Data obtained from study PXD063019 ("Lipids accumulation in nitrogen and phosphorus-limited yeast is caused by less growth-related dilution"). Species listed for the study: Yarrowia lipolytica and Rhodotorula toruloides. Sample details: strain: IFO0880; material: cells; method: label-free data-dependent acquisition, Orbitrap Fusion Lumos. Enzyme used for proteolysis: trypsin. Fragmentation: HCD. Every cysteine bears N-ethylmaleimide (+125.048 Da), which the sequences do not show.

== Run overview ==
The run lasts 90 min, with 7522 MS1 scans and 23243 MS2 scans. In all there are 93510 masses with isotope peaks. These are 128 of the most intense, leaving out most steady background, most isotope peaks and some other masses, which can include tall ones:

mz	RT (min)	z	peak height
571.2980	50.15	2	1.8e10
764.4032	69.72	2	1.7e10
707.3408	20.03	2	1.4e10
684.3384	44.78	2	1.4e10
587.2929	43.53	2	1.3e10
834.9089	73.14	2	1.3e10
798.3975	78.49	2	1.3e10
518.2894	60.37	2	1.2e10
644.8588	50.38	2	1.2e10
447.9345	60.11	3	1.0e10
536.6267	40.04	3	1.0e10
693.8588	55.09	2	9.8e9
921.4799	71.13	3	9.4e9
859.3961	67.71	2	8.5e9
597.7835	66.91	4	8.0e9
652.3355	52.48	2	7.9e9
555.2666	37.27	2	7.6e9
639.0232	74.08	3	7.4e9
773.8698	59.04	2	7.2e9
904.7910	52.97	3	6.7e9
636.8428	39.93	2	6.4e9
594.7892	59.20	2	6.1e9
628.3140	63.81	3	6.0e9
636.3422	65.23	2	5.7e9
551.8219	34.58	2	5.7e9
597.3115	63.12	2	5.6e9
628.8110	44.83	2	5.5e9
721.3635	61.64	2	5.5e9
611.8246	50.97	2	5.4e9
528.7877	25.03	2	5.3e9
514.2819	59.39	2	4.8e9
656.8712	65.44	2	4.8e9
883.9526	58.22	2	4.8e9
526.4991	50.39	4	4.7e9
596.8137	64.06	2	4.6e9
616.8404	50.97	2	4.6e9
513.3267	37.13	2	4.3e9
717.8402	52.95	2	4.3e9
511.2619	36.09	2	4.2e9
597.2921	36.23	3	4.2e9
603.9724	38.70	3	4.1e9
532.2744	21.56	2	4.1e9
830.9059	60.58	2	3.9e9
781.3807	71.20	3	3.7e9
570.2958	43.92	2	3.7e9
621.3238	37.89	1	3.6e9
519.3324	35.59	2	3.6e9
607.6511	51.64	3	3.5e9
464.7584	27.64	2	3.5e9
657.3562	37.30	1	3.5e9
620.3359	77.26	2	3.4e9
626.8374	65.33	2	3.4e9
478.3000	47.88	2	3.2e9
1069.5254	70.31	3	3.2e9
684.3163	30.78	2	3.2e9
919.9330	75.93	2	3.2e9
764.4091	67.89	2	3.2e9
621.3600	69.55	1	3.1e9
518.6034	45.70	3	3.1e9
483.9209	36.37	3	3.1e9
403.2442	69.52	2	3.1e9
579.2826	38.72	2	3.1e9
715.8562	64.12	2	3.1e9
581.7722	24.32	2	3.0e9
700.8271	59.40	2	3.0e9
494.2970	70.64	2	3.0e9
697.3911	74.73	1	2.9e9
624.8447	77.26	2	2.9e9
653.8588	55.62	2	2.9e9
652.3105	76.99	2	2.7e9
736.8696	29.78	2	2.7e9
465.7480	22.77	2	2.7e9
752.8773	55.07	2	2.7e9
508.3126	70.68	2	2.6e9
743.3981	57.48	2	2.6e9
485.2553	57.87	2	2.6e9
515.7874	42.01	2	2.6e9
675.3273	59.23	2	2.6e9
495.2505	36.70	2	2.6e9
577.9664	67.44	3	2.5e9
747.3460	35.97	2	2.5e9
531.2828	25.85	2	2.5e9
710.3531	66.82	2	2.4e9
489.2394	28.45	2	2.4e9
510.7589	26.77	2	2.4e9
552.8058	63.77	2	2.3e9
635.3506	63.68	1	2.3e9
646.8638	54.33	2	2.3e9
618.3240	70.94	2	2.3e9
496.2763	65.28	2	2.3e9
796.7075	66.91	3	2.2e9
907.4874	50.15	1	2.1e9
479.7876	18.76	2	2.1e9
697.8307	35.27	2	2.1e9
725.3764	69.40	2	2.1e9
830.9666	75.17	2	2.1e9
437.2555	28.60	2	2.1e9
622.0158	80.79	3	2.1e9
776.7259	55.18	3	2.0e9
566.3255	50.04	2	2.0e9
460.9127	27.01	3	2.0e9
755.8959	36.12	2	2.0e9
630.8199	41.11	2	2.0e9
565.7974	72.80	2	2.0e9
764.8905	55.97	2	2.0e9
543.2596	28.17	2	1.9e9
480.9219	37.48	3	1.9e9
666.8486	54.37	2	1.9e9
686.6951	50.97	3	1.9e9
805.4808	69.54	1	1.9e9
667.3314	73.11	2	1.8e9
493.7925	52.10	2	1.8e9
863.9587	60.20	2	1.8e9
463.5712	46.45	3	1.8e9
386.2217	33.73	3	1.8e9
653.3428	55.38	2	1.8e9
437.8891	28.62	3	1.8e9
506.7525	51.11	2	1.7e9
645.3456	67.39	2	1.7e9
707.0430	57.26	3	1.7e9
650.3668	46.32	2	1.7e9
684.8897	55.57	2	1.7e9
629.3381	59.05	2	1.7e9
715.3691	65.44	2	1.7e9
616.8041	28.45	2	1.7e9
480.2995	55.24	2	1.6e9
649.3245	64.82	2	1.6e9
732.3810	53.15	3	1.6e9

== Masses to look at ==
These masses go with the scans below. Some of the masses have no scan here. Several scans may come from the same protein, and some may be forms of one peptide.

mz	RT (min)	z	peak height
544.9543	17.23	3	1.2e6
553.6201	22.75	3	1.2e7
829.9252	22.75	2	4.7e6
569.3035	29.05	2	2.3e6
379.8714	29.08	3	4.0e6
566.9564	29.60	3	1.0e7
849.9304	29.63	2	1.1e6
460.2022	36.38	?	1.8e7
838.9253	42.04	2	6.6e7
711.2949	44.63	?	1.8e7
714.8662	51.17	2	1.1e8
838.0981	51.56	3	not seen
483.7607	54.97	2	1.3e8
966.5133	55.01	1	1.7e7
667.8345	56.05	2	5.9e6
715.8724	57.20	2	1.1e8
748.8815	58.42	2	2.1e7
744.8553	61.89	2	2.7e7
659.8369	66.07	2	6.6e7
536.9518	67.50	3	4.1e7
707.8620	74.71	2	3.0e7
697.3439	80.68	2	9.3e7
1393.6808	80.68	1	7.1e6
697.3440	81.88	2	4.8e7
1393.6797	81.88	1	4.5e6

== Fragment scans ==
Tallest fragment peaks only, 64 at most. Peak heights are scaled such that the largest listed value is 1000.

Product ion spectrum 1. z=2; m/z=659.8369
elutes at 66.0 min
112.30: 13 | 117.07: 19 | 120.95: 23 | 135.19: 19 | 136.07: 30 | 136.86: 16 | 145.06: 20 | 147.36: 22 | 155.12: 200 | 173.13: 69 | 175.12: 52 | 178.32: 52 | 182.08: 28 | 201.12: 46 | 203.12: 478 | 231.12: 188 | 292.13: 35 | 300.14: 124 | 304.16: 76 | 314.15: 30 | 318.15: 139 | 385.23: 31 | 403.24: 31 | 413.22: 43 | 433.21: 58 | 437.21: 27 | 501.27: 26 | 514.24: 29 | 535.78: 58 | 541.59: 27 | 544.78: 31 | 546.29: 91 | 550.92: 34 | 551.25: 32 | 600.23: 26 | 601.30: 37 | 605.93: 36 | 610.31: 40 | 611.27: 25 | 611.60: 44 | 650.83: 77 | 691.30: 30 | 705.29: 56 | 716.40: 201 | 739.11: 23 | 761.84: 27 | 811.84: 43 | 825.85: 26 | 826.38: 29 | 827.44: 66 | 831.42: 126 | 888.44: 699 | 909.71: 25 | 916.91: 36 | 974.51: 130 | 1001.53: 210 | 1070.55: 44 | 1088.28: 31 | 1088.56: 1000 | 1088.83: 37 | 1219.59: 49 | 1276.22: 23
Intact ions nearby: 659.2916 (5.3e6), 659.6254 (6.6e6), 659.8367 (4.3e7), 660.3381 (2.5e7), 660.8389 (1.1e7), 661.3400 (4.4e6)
Identified fragments:
- 175.12: y1 +R
- 304.16: y2 +E
- 433.21: y3 +E
- 546.29: y4 +L
- 716.40: y6 +GL
- 831.42: y7 +D
- 888.44: y8 +G
- 1001.53: y9 +L
- 501.27: y9^2
- 1088.56: y10 +S
- 544.78: y10^2
- 1219.59: y11 +M
- 610.31: y11^2
- 231.12: b2 +VM
- 318.15: b3 +S
- 1070.55: y10-H2O
- 535.78: y10-H2O^2
- 601.30: y11-H2O^2
- 300.14: b3-H2O
- 413.22: b4-H2O
- 203.12: a2
- 650.83: precursor-H2O^2
- 173.13: internal SL-CO
- 201.12: internal SL
Sequence: VMSLGDGLLEER
Estimated confidence: 0.99

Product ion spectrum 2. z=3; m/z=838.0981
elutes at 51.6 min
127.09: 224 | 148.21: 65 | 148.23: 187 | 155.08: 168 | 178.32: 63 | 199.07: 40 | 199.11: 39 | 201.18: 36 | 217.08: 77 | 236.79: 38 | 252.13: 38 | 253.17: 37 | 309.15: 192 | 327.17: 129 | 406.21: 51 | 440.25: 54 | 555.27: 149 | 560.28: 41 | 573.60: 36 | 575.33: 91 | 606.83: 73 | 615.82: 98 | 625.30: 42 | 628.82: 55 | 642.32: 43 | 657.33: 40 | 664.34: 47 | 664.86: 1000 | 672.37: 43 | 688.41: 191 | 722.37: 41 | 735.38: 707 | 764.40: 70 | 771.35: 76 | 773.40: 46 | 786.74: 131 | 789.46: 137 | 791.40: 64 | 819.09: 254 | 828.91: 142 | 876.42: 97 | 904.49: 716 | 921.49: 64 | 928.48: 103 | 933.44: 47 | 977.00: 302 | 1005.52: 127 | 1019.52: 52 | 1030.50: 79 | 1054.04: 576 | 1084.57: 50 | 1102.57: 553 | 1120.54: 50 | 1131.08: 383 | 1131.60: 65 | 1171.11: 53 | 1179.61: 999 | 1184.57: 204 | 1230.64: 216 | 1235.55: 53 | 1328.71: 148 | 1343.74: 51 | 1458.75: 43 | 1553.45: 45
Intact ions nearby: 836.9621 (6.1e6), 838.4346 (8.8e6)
Identified fragments:
- 921.49: y8
- 1328.71: y12
- 664.86: y12^2
- 722.37: y13^2 +D
- 928.48: y17^2
- 977.00: y18^2 +P
- 1005.52: y19^2 +G
- 1054.04: y20^2 +P
- 1102.57: y21^2 +P
- 1131.08: y22^2 +G
- 1179.61: y23^2 +P
- 786.74: y23^3
- 819.09: y24^3 +P
- 155.08: b2 +GP
- 252.13: b3 +P
- 309.15: b4 +G
- 406.21: b5 +P
- 560.28: b7 +PG
- 657.33: b8 +P
- 1184.57: b13
- 127.09: a2
- 625.30: internal PPPFAD
Sequence: GPPGPPGPPPFADGPPRPPPAQQQR
Estimated confidence: 0.90

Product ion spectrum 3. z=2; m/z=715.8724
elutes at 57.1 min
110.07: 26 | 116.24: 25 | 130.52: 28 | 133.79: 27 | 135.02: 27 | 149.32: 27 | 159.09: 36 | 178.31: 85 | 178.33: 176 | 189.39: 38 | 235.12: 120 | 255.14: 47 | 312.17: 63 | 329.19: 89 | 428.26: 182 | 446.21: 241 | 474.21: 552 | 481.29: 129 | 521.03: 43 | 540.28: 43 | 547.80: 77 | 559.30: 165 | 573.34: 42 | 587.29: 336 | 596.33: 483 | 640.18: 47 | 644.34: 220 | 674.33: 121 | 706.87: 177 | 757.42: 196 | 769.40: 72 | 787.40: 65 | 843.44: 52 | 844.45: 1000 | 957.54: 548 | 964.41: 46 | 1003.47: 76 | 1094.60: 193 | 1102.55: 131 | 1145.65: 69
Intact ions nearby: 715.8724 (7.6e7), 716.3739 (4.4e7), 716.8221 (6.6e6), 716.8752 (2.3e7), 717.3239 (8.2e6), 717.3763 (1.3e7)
Identified fragments:
- 329.19: y3 +GPR
- 428.26: y4 +V
- 644.34: y6 +SE
- 757.42: y7 +L
- 844.45: y8 +S
- 957.54: y9 +L
- 1094.60: y10 +H
- 547.80: y10^2
- 596.33: y11^2 +P
- 474.21: b5
- 587.29: b6 +L
- 674.33: b7 +S
- 787.40: b8 +L
- 1102.55: b11 +SEV
- 255.14: y2-NH3
- 312.17: y3-NH3
- 540.28: y5-NH3
- 769.40: b8-H2O
- 446.21: a5
- 559.30: a6
- 706.87: precursor-H2O^2
- 235.12: internal PH
- 110.07: imm H
Sequence: (-17.03)-QGAPHLSLSEVGPR
Estimated confidence: 0.99

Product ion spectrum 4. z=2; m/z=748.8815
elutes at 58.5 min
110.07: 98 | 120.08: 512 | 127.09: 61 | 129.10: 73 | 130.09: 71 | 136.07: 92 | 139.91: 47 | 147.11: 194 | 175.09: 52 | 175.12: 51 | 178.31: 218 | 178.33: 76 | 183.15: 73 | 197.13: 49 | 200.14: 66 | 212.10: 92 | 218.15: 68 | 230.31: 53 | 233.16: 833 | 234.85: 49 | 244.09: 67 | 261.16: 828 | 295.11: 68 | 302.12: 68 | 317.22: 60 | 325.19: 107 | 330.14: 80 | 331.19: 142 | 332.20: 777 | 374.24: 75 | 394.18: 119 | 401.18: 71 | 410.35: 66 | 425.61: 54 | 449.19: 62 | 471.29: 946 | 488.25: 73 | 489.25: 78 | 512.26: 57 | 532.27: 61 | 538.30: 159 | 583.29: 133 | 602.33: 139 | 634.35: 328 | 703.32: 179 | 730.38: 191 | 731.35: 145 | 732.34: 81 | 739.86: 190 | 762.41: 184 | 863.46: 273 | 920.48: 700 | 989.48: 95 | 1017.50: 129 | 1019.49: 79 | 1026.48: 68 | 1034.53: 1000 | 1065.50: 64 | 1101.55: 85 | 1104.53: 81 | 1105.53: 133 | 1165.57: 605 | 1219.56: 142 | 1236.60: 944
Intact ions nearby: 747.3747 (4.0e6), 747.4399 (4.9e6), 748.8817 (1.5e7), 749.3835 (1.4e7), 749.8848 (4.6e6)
Identified fragments:
- 147.11: y1 +K
- 374.24: y3 +NI
- 471.29: y4 +P
- 634.35: y5 +Y
- 762.41: y6 +Q
- 863.46: y7 +T
- 920.48: y8 +G
- 1034.53: y9 +N
- 1165.57: y10 +M
- 583.29: y10^2
- 1236.60: y11 +A
- 261.16: b2 +FL
- 332.20: b3 +A
- 1026.48: b9
- 129.10: y1-H2O
- 130.09: y1-NH3
- 1017.50: y9-NH3
- 1219.56: b11-H2O
- 233.16: a2
- 212.10: internal PN
- 325.19: internal PNI
- 488.25: internal YPNI
- 120.08: imm F
- 136.07: imm Y
Sequence: FLAMNGTQYPNIK
Estimated confidence: 0.99

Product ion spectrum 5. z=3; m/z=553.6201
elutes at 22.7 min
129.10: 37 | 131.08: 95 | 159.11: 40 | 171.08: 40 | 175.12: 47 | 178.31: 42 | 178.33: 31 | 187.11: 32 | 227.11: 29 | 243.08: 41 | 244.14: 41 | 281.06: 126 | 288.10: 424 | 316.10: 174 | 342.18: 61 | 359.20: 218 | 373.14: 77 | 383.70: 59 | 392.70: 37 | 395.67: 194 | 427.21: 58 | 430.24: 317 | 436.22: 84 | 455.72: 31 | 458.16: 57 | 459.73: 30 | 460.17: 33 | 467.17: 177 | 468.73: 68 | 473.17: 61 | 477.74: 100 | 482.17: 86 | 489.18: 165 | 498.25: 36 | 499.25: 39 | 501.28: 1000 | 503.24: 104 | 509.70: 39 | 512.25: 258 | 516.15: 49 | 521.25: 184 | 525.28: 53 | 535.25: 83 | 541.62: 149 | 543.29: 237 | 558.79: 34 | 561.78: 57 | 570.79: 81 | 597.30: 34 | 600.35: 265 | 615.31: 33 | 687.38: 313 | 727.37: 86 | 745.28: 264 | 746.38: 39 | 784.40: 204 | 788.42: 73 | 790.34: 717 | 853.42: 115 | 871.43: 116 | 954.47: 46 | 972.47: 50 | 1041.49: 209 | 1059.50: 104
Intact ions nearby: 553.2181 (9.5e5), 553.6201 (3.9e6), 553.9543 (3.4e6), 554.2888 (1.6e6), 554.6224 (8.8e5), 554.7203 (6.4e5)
Identified fragments:
- 175.12: y1 +R
- 359.20: y3 +PS
- 430.24: y4 +A
- 501.28: y5 +A
- 600.35: y6 +V
- 687.38: y7 +S
- 788.42: y8 +T
- 558.79: y12^2
- 244.14: b2 +SR
- 543.29: b5 +PTT
- 727.37: b7 +PS
- 784.40: b8 +G
- 392.70: b8^2
- 871.43: b9 +S
- 436.22: b9^2
- 972.47: b10 +T
- 1059.50: b11 +S
- 615.31: b13^2 +VA
- 342.18: y3-NH3
- 227.11: b2-NH3
- 525.28: b5-H2O
- 383.70: b8-H2O^2
- 853.42: b9-H2O
- 427.21: b9-H2O^2
- 954.47: b10-H2O
- 477.74: b10-H2O^2
- 1041.49: b11-H2O
- 521.25: b11-H2O^2
- 570.79: b12-H2O^2
- 159.11: internal SV-CO
- 187.11: internal SV
Sequence: SRPTTPSGSTSVAAPSR
Estimated confidence: 0.99

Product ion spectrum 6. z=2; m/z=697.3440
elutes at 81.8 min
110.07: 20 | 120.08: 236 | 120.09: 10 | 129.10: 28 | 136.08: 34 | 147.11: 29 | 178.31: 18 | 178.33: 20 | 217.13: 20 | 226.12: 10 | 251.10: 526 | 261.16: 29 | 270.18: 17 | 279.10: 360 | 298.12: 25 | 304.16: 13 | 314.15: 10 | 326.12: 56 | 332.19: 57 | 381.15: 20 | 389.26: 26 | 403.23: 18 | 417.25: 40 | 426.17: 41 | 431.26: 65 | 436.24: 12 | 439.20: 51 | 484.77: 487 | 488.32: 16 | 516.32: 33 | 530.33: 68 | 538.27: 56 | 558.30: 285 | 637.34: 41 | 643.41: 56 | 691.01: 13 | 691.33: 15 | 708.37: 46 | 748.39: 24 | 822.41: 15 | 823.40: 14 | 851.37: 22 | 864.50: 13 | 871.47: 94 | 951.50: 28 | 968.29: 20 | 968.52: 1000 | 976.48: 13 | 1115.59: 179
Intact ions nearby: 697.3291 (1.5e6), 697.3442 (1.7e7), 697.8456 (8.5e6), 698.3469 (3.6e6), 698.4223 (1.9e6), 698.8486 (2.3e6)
Identified fragments:
- 147.11: y1 +K
- 261.16: y2 +N
- 332.19: y3 +A
- 431.26: y4 +V
- 530.33: y5 +V
- 643.41: y6 +I
- 871.47: y7 +C
- 436.24: y7^2
- 968.52: y8 +P
- 484.77: y8^2
- 1115.59: y9 +F
- 558.30: y9^2
- 279.10: b2 +DY
- 426.17: b3 +F
- 129.10: y1-H2O
- 951.50: y8-NH3
- 251.10: a2
- 270.18: internal VVA
- 298.12: internal PC-CO
- 326.12: internal PC
- 439.20: internal PCI
- 538.27: internal PCIV
- 637.34: internal PCIVV
- 708.37: internal PCIVVA
- 120.08: imm F
- 136.08: imm Y
Sequence: DYFPCIVVANK
Estimated confidence: 0.99

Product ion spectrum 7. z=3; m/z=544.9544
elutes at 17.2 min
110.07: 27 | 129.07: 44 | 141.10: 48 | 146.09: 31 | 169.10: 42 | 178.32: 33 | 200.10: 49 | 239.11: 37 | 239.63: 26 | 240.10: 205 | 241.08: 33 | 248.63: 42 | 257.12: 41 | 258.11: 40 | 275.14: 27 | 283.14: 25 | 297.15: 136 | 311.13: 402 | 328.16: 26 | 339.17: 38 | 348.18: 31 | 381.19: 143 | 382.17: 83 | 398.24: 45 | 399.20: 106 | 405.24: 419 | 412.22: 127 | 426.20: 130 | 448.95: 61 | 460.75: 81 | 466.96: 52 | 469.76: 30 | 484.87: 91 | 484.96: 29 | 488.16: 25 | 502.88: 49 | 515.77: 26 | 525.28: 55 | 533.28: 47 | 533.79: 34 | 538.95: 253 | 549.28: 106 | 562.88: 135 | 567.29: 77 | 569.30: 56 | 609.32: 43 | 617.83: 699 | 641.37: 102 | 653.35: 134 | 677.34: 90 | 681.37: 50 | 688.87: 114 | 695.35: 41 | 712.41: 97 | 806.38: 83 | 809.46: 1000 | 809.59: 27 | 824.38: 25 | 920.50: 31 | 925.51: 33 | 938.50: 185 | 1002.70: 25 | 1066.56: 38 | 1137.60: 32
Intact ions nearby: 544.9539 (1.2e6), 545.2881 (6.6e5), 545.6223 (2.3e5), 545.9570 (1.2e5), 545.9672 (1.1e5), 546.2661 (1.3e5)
Identified fragments:
- 398.24: y4
- 641.37: y6 +SR
- 712.41: y7 +A
- 809.46: y8 +P
- 405.24: y8^2
- 938.50: y9 +E
- 469.76: y9^2
- 1066.56: y10 +Q
- 533.79: y10^2
- 1137.60: y11 +A
- 569.30: y11^2
- 617.83: y12^2 +P
- 653.35: y13^2 +A
- 688.87: y14^2 +A
- 257.12: b2 +QQ
- 328.16: b3 +A
- 399.20: b4 +A
- 567.29: b6 +PA
- 695.35: b7 +Q
- 824.38: b8 +E
- 920.50: y9-H2O
- 460.75: y9-H2O^2
- 525.28: y10-NH3^2
- 609.32: y12-NH3^2
- 239.11: b2-H2O
- 240.10: b2-NH3
- 311.13: b3-NH3
- 381.19: b4-H2O
- 382.17: b4-NH3
- 549.28: b6-H2O
- 677.34: b7-H2O
- 806.38: b8-H2O
- 538.95: precursor-H2O^3
- 141.10: internal AP-CO
- 169.10: internal AP
- 200.10: internal QA
- 258.11: internal QE
- 297.15: internal PAQ
- 426.20: internal PAQE
Sequence: QQAAPAQEPASRPPGK
Estimated confidence: 0.99

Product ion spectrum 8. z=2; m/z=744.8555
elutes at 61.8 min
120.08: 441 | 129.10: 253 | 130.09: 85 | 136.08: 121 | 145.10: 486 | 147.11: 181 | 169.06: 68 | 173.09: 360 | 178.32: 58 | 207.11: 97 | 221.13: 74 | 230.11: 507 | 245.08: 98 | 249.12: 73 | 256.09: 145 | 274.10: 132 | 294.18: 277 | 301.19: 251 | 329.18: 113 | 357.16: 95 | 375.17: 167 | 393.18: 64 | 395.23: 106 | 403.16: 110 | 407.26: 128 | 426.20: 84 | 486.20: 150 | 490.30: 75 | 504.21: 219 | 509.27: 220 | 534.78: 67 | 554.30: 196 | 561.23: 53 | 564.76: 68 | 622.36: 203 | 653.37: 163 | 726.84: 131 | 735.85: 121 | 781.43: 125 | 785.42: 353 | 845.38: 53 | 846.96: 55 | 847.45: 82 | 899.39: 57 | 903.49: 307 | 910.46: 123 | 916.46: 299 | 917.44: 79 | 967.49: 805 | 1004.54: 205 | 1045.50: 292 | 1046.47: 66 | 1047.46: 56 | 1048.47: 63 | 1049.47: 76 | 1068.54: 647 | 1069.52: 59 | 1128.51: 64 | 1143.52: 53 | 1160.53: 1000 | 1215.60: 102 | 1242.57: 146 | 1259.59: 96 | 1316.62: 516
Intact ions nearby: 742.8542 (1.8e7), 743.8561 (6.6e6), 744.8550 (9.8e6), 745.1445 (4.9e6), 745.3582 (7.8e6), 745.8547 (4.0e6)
Identified fragments:
- 147.11: y1 +K
- 294.18: y2 +F
- 395.23: y3 +T
- 509.27: y4 +N
- 622.36: y5 +I
- 785.42: y6 +Y
- 916.46: y7 +M
- 1045.50: y8 +E
- 1160.53: y9 +D
- 1259.59: y10 +V
- 1316.62: y11 +G
- 173.09: b2 +TA
- 230.11: b3 +G
- 329.18: b4 +V
- 129.10: y1-H2O
- 130.09: y1-NH3
- 1242.57: y10-NH3
- 426.20: b5-H2O
- 145.10: a2
- 301.19: a4
- 735.85: precursor-H2O^2
- 221.13: internal TF-CO
- 245.08: internal DE
- 249.12: internal TF
- 120.08: imm F
- 136.08: imm Y
Sequence: TAGVDEMYINTFK
Estimated confidence: 0.99

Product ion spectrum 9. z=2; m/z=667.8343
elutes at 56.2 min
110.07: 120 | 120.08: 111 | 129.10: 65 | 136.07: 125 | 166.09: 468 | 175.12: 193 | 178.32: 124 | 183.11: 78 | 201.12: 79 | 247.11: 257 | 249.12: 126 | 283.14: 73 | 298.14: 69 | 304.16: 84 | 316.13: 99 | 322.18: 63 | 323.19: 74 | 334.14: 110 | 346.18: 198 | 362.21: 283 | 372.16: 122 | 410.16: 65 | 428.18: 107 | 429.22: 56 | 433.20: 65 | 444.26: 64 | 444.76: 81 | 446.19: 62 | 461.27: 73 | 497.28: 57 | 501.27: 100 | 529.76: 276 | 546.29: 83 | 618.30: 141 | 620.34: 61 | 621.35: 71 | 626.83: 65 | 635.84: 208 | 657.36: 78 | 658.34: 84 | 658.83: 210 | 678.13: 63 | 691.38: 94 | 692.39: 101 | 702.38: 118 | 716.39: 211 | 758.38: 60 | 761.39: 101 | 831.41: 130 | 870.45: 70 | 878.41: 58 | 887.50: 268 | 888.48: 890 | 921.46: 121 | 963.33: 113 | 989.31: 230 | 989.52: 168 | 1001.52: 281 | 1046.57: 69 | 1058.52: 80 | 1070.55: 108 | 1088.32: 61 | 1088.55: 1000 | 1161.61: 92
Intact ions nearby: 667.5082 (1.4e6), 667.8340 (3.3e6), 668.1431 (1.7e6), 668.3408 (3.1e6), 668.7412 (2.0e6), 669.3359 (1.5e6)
Against scan 1, this peptide measures about 15.99 Da heavier. The peaks in common include that scan's y2, y3, y4, y6, y7, y9, y9^2 and y10. Shifted by that mass, divided by the ion's charge: that scan's b2 to 247.11, b3 to 334.14, y11^2 to 618.30.
Identified fragments:
- 175.12: y1 +R
- 304.16: y2 +E
- 433.20: y3 +E
- 546.29: y4 +L
- 716.39: y6 +GL
- 831.41: y7 +D
- 1001.52: y9 +LG
- 501.27: y9^2
- 1088.55: y10 +S
- 618.30: y11^2 +M(+15.99)
- 247.11: b2 +VM(+15.99)
- 334.14: b3 +S
- 1070.55: y10-H2O
- 183.11: b2-CH4SO
- 316.13: b3-H2O
- 429.22: b4-H2O
- 635.84: precursor-CH4SO^2
- 658.83: precursor-H2O^2
Sequence: VM(+15.99)SLGDGLLEER
Estimated confidence: 0.99

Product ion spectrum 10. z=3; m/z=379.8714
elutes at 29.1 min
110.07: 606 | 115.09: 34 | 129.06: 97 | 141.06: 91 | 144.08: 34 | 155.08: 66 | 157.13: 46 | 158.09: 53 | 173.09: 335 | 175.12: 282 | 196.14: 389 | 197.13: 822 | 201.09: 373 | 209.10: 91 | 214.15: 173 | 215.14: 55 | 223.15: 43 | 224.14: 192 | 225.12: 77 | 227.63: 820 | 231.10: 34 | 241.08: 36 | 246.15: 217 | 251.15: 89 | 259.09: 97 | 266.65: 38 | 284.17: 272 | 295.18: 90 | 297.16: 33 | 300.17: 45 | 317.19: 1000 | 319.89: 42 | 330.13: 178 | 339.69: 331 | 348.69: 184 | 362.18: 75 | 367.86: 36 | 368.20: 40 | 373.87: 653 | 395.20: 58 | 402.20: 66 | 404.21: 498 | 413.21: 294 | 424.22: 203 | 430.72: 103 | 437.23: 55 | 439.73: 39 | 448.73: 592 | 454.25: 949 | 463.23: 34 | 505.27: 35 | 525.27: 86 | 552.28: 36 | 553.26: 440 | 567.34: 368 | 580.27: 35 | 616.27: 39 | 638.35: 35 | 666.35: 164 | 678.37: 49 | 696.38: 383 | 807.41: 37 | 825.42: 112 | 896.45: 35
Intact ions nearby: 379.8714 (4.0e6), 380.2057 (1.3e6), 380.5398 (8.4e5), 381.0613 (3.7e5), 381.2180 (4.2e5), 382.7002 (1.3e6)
Identified fragments:
- 175.12: y1 +R
- 246.15: y2 +A
- 317.19: y3 +A
- 454.25: y4 +H
- 227.63: y4^2
- 567.34: y5 +L
- 284.17: y5^2
- 696.38: y6 +E
- 348.69: y6^2
- 825.42: y7 +E
- 413.21: y7^2
- 896.45: y8 +A
- 448.73: y8^2
- 505.27: y9^2 +L
- 158.09: y1-NH3
- 300.17: y3-NH3
- 437.23: y4-NH3
- 678.37: y6-H2O
- 339.69: y6-H2O^2
- 807.41: y7-H2O
- 404.21: y7-H2O^2
- 439.73: y8-H2O^2
- 224.14: b2-H2O
- 225.12: b2-NH3
- 295.18: b3-H2O
- 424.22: b4-H2O
- 553.26: b5-H2O
- 666.35: b6-H2O
- 402.20: b7-H2O^2
- 214.15: a2
- 373.87: precursor-H2O^3
- 173.09: internal AE-CO
- 201.09: internal AE
- 209.10: internal HA
- 223.15: internal LH-CO
- 231.10: internal EE-CO
- 241.08: internal EE-H2O
- 251.15: internal LH
- 259.09: internal EE
- 330.13: internal AEE
- 110.07: imm H
Sequence: QLAEELHAAR
Estimated confidence: 0.99

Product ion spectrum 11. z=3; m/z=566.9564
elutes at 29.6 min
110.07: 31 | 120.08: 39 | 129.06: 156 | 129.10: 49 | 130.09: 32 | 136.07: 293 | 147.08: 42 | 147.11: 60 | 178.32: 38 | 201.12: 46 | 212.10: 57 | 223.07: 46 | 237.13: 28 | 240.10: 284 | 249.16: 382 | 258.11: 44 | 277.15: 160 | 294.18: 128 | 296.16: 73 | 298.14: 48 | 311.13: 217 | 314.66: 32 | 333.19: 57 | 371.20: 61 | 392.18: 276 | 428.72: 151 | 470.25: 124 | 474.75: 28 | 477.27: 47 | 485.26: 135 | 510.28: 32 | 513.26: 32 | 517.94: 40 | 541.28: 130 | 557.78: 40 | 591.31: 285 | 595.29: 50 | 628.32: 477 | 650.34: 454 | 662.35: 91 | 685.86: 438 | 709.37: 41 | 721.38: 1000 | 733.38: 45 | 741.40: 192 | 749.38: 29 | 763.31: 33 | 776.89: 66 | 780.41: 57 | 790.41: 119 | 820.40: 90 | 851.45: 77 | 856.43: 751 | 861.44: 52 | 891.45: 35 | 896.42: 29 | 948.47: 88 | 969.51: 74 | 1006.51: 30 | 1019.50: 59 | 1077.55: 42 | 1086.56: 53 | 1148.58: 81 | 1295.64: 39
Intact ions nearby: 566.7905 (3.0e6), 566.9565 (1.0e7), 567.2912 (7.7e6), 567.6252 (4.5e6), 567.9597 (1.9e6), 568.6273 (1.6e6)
Identified fragments:
- 147.11: y1 +K
- 294.18: y2 +F
- 591.31: y5 +PAQ(+0.98)
- 296.16: y5^2
- 662.35: y6 +A
- 790.41: y8 +GA
- 861.44: y9 +A
- 1086.56: y12 +PGA
- 650.34: y14^2 +GR
- 685.86: y15^2 +A
- 721.38: y16^2 +A
- 258.11: b2 +EQ
- 129.10: y1-H2O
- 130.09: y1-NH3
- 277.15: y2-NH3
- 776.89: y17-NH3^2
- 240.10: b2-H2O
- 311.13: b3-H2O
- 595.29: b6-H2O
- 820.40: b9-H2O
- 891.45: b10-H2O
- 948.47: b11-H2O
- 1019.50: b12-H2O
- 129.06: internal AG
- 298.14: internal PAQ(+0.98)
- 120.08: imm F
Sequence: EQAAGRPGAAGAAPAQ(+0.98)FK
Estimated confidence: 0.95

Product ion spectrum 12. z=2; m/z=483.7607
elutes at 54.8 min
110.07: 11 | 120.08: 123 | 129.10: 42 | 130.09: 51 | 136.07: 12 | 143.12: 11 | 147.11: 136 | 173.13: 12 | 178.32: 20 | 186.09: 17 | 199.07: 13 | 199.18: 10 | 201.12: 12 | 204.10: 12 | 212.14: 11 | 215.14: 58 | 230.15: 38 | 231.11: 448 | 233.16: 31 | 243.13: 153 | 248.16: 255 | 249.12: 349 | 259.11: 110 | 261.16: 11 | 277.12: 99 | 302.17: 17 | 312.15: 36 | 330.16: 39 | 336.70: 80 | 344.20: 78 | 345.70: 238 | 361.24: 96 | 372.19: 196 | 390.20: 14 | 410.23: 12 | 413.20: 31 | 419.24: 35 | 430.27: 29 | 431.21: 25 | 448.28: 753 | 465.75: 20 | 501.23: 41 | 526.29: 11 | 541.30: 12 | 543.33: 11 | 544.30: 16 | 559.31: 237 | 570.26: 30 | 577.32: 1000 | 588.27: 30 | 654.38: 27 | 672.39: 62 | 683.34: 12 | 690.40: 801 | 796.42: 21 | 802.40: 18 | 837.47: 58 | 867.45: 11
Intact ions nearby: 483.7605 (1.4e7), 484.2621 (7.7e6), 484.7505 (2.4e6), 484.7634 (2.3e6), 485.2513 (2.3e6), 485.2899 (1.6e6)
Identified fragments:
- 147.11: y1 +K
- 248.16: y2 +T
- 361.24: y3 +L
- 448.28: y4 +S
- 577.32: y5 +E
- 690.40: y6 +L
- 345.70: y6^2
- 837.47: y7 +F
- 419.24: y7^2
- 277.12: b2 +EF
- 390.20: b3 +L
- 129.10: y1-H2O
- 130.09: y1-NH3
- 230.15: y2-H2O
- 430.27: y4-H2O
- 559.31: y5-H2O
- 672.39: y6-H2O
- 336.70: y6-H2O^2
- 410.23: y7-H2O^2
- 259.11: b2-H2O
- 372.19: b3-H2O
- 501.23: b4-H2O
- 588.27: b5-H2O
- 802.40: b7-H2O
- 249.12: a2
- 173.13: internal SL-CO
- 201.12: internal SL
- 215.14: internal LT
- 233.16: internal FL-CO
- 243.13: internal LE
- 261.16: internal FL
- 302.17: internal SLT
- 312.15: internal LES-H2O
- 330.16: internal LES
- 431.21: internal ESLT
- 120.08: imm F
Sequence: EFLESLTK
Estimated confidence: 0.99

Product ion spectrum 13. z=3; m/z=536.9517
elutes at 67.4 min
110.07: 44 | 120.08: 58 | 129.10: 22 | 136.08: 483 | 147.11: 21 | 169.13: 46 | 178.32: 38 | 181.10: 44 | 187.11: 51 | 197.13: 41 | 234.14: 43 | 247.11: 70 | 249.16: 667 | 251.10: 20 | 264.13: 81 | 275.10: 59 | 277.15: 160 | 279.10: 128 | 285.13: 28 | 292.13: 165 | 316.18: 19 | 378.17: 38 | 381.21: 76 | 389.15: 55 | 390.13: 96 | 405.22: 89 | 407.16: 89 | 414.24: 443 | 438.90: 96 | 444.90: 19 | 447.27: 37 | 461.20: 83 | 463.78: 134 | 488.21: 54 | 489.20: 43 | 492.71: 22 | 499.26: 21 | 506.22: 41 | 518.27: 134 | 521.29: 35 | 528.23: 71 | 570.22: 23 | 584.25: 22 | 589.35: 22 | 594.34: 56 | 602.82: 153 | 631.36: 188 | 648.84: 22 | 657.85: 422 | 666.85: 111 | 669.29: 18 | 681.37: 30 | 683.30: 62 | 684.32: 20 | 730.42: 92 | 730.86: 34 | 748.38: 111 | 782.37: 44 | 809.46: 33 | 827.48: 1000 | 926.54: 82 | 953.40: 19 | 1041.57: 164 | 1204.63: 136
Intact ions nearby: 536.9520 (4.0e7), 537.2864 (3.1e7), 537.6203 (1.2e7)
Identified fragments:
- 147.11: y1 +K
- 234.14: y2 +S
- 381.21: y3 +F
- 518.27: y4 +H
- 631.36: y5 +L
- 316.18: y5^2
- 730.42: y6 +V
- 827.48: y7 +P
- 414.24: y7^2
- 926.54: y8 +V
- 463.78: y8^2
- 1041.57: y9 +D
- 521.29: y9^2
- 1204.63: y10 +Y
- 602.82: y10^2
- 666.85: y11^2 +Q
- 444.90: y11^3
- 748.38: y12^2 +Y
- 499.26: y12^3
- 277.15: b2 +LY
- 405.22: b3 +Q
- 683.30: b5 +YD
- 782.37: b6 +V
- 129.10: y1-H2O
- 809.46: y7-H2O
- 657.85: y11-H2O^2
- 249.16: a2
- 169.13: internal VP-CO
- 197.13: internal VP
- 251.10: internal YD-CO
- 264.13: internal YQ-CO
- 279.10: internal YD
- 285.13: internal HF
- 292.13: internal YQ
- 378.17: internal YDV
- 407.16: internal QYD
- 447.27: internal PVLH
- 506.22: internal QYDV
- 570.22: internal YQYD
- 594.34: internal PVLHF
- 681.37: internal PVLHFS
- 110.07: imm H
- 120.08: imm F
- 136.08: imm Y
Sequence: LYQYDVPVLHFSK
Estimated confidence: 0.99

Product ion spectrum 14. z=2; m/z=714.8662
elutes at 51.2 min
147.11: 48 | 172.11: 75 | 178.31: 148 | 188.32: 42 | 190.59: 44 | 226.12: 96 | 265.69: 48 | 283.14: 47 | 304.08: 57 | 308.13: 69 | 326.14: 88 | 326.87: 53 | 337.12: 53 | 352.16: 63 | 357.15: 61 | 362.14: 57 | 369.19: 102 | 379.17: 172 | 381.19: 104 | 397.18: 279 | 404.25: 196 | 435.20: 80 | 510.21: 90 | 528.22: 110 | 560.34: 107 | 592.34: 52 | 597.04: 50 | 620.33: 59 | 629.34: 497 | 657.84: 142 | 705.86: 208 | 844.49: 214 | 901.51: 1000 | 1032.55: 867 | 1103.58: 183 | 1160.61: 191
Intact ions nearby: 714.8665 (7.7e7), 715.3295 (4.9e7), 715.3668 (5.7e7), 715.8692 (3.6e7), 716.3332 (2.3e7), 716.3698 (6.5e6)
Identified fragments:
- 147.11: y1 +K
- 404.25: y4 +SGL
- 560.34: y6 +GV
- 844.49: y9 +GNL
- 901.51: y10 +G
- 1032.55: y11 +M
- 1103.58: y12 +A
- 1160.61: y13 +G
- 629.34: y14^2 +P
- 657.84: y15^2 +G
- 326.14: b5
- 397.18: b6 +A
- 528.22: b7 +M
- 620.33: y14-H2O^2
- 308.13: b5-H2O
- 379.17: b6-H2O
- 510.21: b7-H2O
- 369.19: a6
- 705.86: precursor-H2O^2
- 226.12: internal PGA
Sequence: GGGPGAMGGNLGVSGLK
Estimated confidence: 0.99

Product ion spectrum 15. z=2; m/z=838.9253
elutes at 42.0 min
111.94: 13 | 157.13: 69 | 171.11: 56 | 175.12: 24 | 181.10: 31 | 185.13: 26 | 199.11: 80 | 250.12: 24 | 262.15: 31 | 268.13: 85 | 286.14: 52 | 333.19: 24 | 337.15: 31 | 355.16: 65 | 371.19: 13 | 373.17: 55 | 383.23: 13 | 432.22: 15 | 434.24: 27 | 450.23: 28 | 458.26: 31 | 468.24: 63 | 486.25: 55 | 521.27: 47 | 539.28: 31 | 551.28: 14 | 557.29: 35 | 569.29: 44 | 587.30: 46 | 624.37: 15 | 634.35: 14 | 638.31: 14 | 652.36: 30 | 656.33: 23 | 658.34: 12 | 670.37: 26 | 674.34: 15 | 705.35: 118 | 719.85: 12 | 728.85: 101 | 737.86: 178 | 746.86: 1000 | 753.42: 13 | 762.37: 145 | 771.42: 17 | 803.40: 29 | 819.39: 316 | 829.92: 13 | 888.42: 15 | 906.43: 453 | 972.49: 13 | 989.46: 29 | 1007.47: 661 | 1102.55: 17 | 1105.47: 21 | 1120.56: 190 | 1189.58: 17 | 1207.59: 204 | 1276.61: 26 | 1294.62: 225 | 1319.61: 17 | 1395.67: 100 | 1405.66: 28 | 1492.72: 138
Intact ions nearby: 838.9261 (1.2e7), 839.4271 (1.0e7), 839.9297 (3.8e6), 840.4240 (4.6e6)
Identified fragments:
- 175.12: y1 +R
- 262.15: y2 +S
- 333.19: y3 +A
- 434.24: y4 +T
- 521.27: y5 +S
- 705.35: y7 +PS
- 762.37: y8 +G
- 819.39: y9 +G
- 906.43: y10 +S
- 1007.47: y11 +T
- 1120.56: y12 +L
- 1207.59: y13 +S
- 1294.62: y14 +S
- 1395.67: y15 +T
- 1492.72: y16 +P
- 746.86: y16^2
- 803.40: y17^2 +L
- 185.13: b2 +AL
- 383.23: b4 +PT
- 557.29: b6 +SS
- 670.37: b7 +L
- 771.42: b8 +T
- 972.49: b11 +SGG
- 888.42: y10-H2O
- 989.46: y11-H2O
- 1102.55: y12-H2O
- 1189.58: y13-H2O
- 1276.61: y14-H2O
- 737.86: y16-H2O^2
- 539.28: b6-H2O
- 652.36: b7-H2O
- 753.42: b8-H2O
- 157.13: a2
- 829.92: precursor-H2O^2
- 171.11: internal PT-CO
- 181.10: internal PT-H2O
- 199.11: internal PT
- 268.13: internal PTS-H2O
- 286.14: internal PTS
- 373.17: internal PTSS
- 486.25: internal PTSSL
- 587.30: internal PTSSLT
Sequence: ALPTSSLTSGGPSSTASR
Estimated confidence: 0.99

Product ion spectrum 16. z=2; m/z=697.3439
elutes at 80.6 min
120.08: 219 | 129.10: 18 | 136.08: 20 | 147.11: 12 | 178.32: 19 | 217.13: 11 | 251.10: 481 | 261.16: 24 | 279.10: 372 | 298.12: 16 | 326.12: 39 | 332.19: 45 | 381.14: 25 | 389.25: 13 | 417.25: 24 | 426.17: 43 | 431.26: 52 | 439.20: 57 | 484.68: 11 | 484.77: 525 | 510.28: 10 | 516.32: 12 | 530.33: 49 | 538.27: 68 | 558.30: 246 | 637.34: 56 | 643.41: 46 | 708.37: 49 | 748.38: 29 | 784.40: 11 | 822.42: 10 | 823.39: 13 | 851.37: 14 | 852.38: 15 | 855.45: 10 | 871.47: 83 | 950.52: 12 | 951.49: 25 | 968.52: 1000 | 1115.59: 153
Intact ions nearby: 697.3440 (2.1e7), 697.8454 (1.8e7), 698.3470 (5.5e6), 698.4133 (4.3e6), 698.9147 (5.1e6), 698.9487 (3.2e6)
The same precursor as scan 6. The peaks in common include scan 6's y4, y5, y6, y7, y8, y8^2, y9 and y9^2.
Identified fragments:
- 147.11: y1 +K
- 261.16: y2 +N
- 332.19: y3 +A
- 431.26: y4 +V
- 530.33: y5 +V
- 643.41: y6 +I
- 871.47: y7 +C
- 968.52: y8 +P
- 484.77: y8^2
- 1115.59: y9 +F
- 558.30: y9^2
- 279.10: b2 +DY
- 426.17: b3 +F
- 129.10: y1-H2O
- 951.49: y8-NH3
- 251.10: a2
- 298.12: internal PC-CO
- 326.12: internal PC
- 439.20: internal PCI
- 538.27: internal PCIV
- 637.34: internal PCIVV
- 708.37: internal PCIVVA
- 120.08: imm F
- 136.08: imm Y
Sequence: DYFPCIVVANK
Estimated confidence: 0.99

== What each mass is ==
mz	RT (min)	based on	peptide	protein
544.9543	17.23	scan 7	QQAAPAQEPASRPPGK	Cell wall surface anchor family protein (A0A2T0AFE8)
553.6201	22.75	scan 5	SRPTTPSGSTSVAAPSR	Cell wall surface anchor family protein (A0A2T0AFE8)
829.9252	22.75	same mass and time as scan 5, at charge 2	SRPTTPSGSTSVAAPSR	Cell wall surface anchor family protein (A0A2T0AFE8)
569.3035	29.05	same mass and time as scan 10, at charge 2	QLAEELHAAR	Cell wall surface anchor family protein (A0A2T0AFE8)
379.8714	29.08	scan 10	QLAEELHAAR	Cell wall surface anchor family protein (A0A2T0AFE8)
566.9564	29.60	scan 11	EQAAGRPGAAGAAPAQ(+0.98)FK	Ras family-domain containing protein (A0A2T0A586)
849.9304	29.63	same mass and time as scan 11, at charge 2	EQAAGRPGAAGAAPAQ(+0.98)FK	Ras family-domain containing protein (A0A2T0A586)
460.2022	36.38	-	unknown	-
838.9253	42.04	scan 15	ALPTSSLTSGGPSSTASR	DNA replication licensing factor MCM6 (A0A2T0A5L5)
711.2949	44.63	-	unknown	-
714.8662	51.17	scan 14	GGGPGAMGGNLGVSGLK	DNA replication licensing factor MCM6 (A0A2T0A5L5)
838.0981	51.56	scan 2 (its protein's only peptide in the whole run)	GPPGPPGPPPFADGPPRPPPAQQQR	Uncharacterized protein (A0A2T0ADS7) (rests on one peptide)
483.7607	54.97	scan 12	EFLESLTK	DNA replication licensing factor MCM6 (A0A2T0A5L5)
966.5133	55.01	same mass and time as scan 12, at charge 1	EFLESLTK	DNA replication licensing factor MCM6 (A0A2T0A5L5)
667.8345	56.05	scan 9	VM(+15.99)SLGDGLLEER	histidine--tRNA ligase (A0A2T0AHM0)
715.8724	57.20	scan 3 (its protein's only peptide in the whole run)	(-17.03)-QGAPHLSLSEVGPR	Putative ribosomal large subunit assembly and maintenance-related protein (A0A2T0AEM7) (rests on one peptide)
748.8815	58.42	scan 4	FLAMNGTQYPNIK	histidine--tRNA ligase (A0A2T0AHM0)
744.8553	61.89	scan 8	TAGVDEMYINTFK	Cell wall surface anchor family protein (A0A2T0AFE8)
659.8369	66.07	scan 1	VMSLGDGLLEER	histidine--tRNA ligase (A0A2T0AHM0)
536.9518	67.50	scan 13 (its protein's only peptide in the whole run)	LYQYDVPVLHFSK	Glutaredoxin-like protein (A0A2T0A9Y7) (rests on one peptide)
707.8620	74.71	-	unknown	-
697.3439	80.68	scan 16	DYFPCIVVANK	Ras family-domain containing protein (A0A2T0A586)
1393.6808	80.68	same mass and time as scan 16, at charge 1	DYFPCIVVANK	Ras family-domain containing protein (A0A2T0A586)
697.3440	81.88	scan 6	DYFPCIVVANK	Ras family-domain containing protein (A0A2T0A586)
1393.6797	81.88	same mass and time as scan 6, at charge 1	DYFPCIVVANK	Ras family-domain containing protein (A0A2T0A586)

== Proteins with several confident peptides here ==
- Scans 1, 4 and 9: 2 peptides of histidine--tRNA ligase (AAT19DRAFT_8575, A0A2T0AHM0). These scans cover residues 171-183 and 485-496 of its 582 residues.
- Scans 5, 7, 8 and 10: 4 peptides of Cell wall surface anchor family protein (AAT19DRAFT_12131, A0A2T0AFE8). These scans cover residues 77-89, 166-175, 317-333 and 1060-1075 of its 1634 residues.
- Scans 6, 11 and 16: 2 peptides of Ras family-domain containing protein (AAT19DRAFT_15883, A0A2T0A586). These scans cover residues 125-135 and 188-205 of its 220 residues.
- Scans 12, 14 and 15: 3 peptides of DNA replication licensing factor MCM6 (AAT19DRAFT_16051, A0A2T0A5L5). These scans cover residues 88-105, 353-369 and 412-419 of its 917 residues.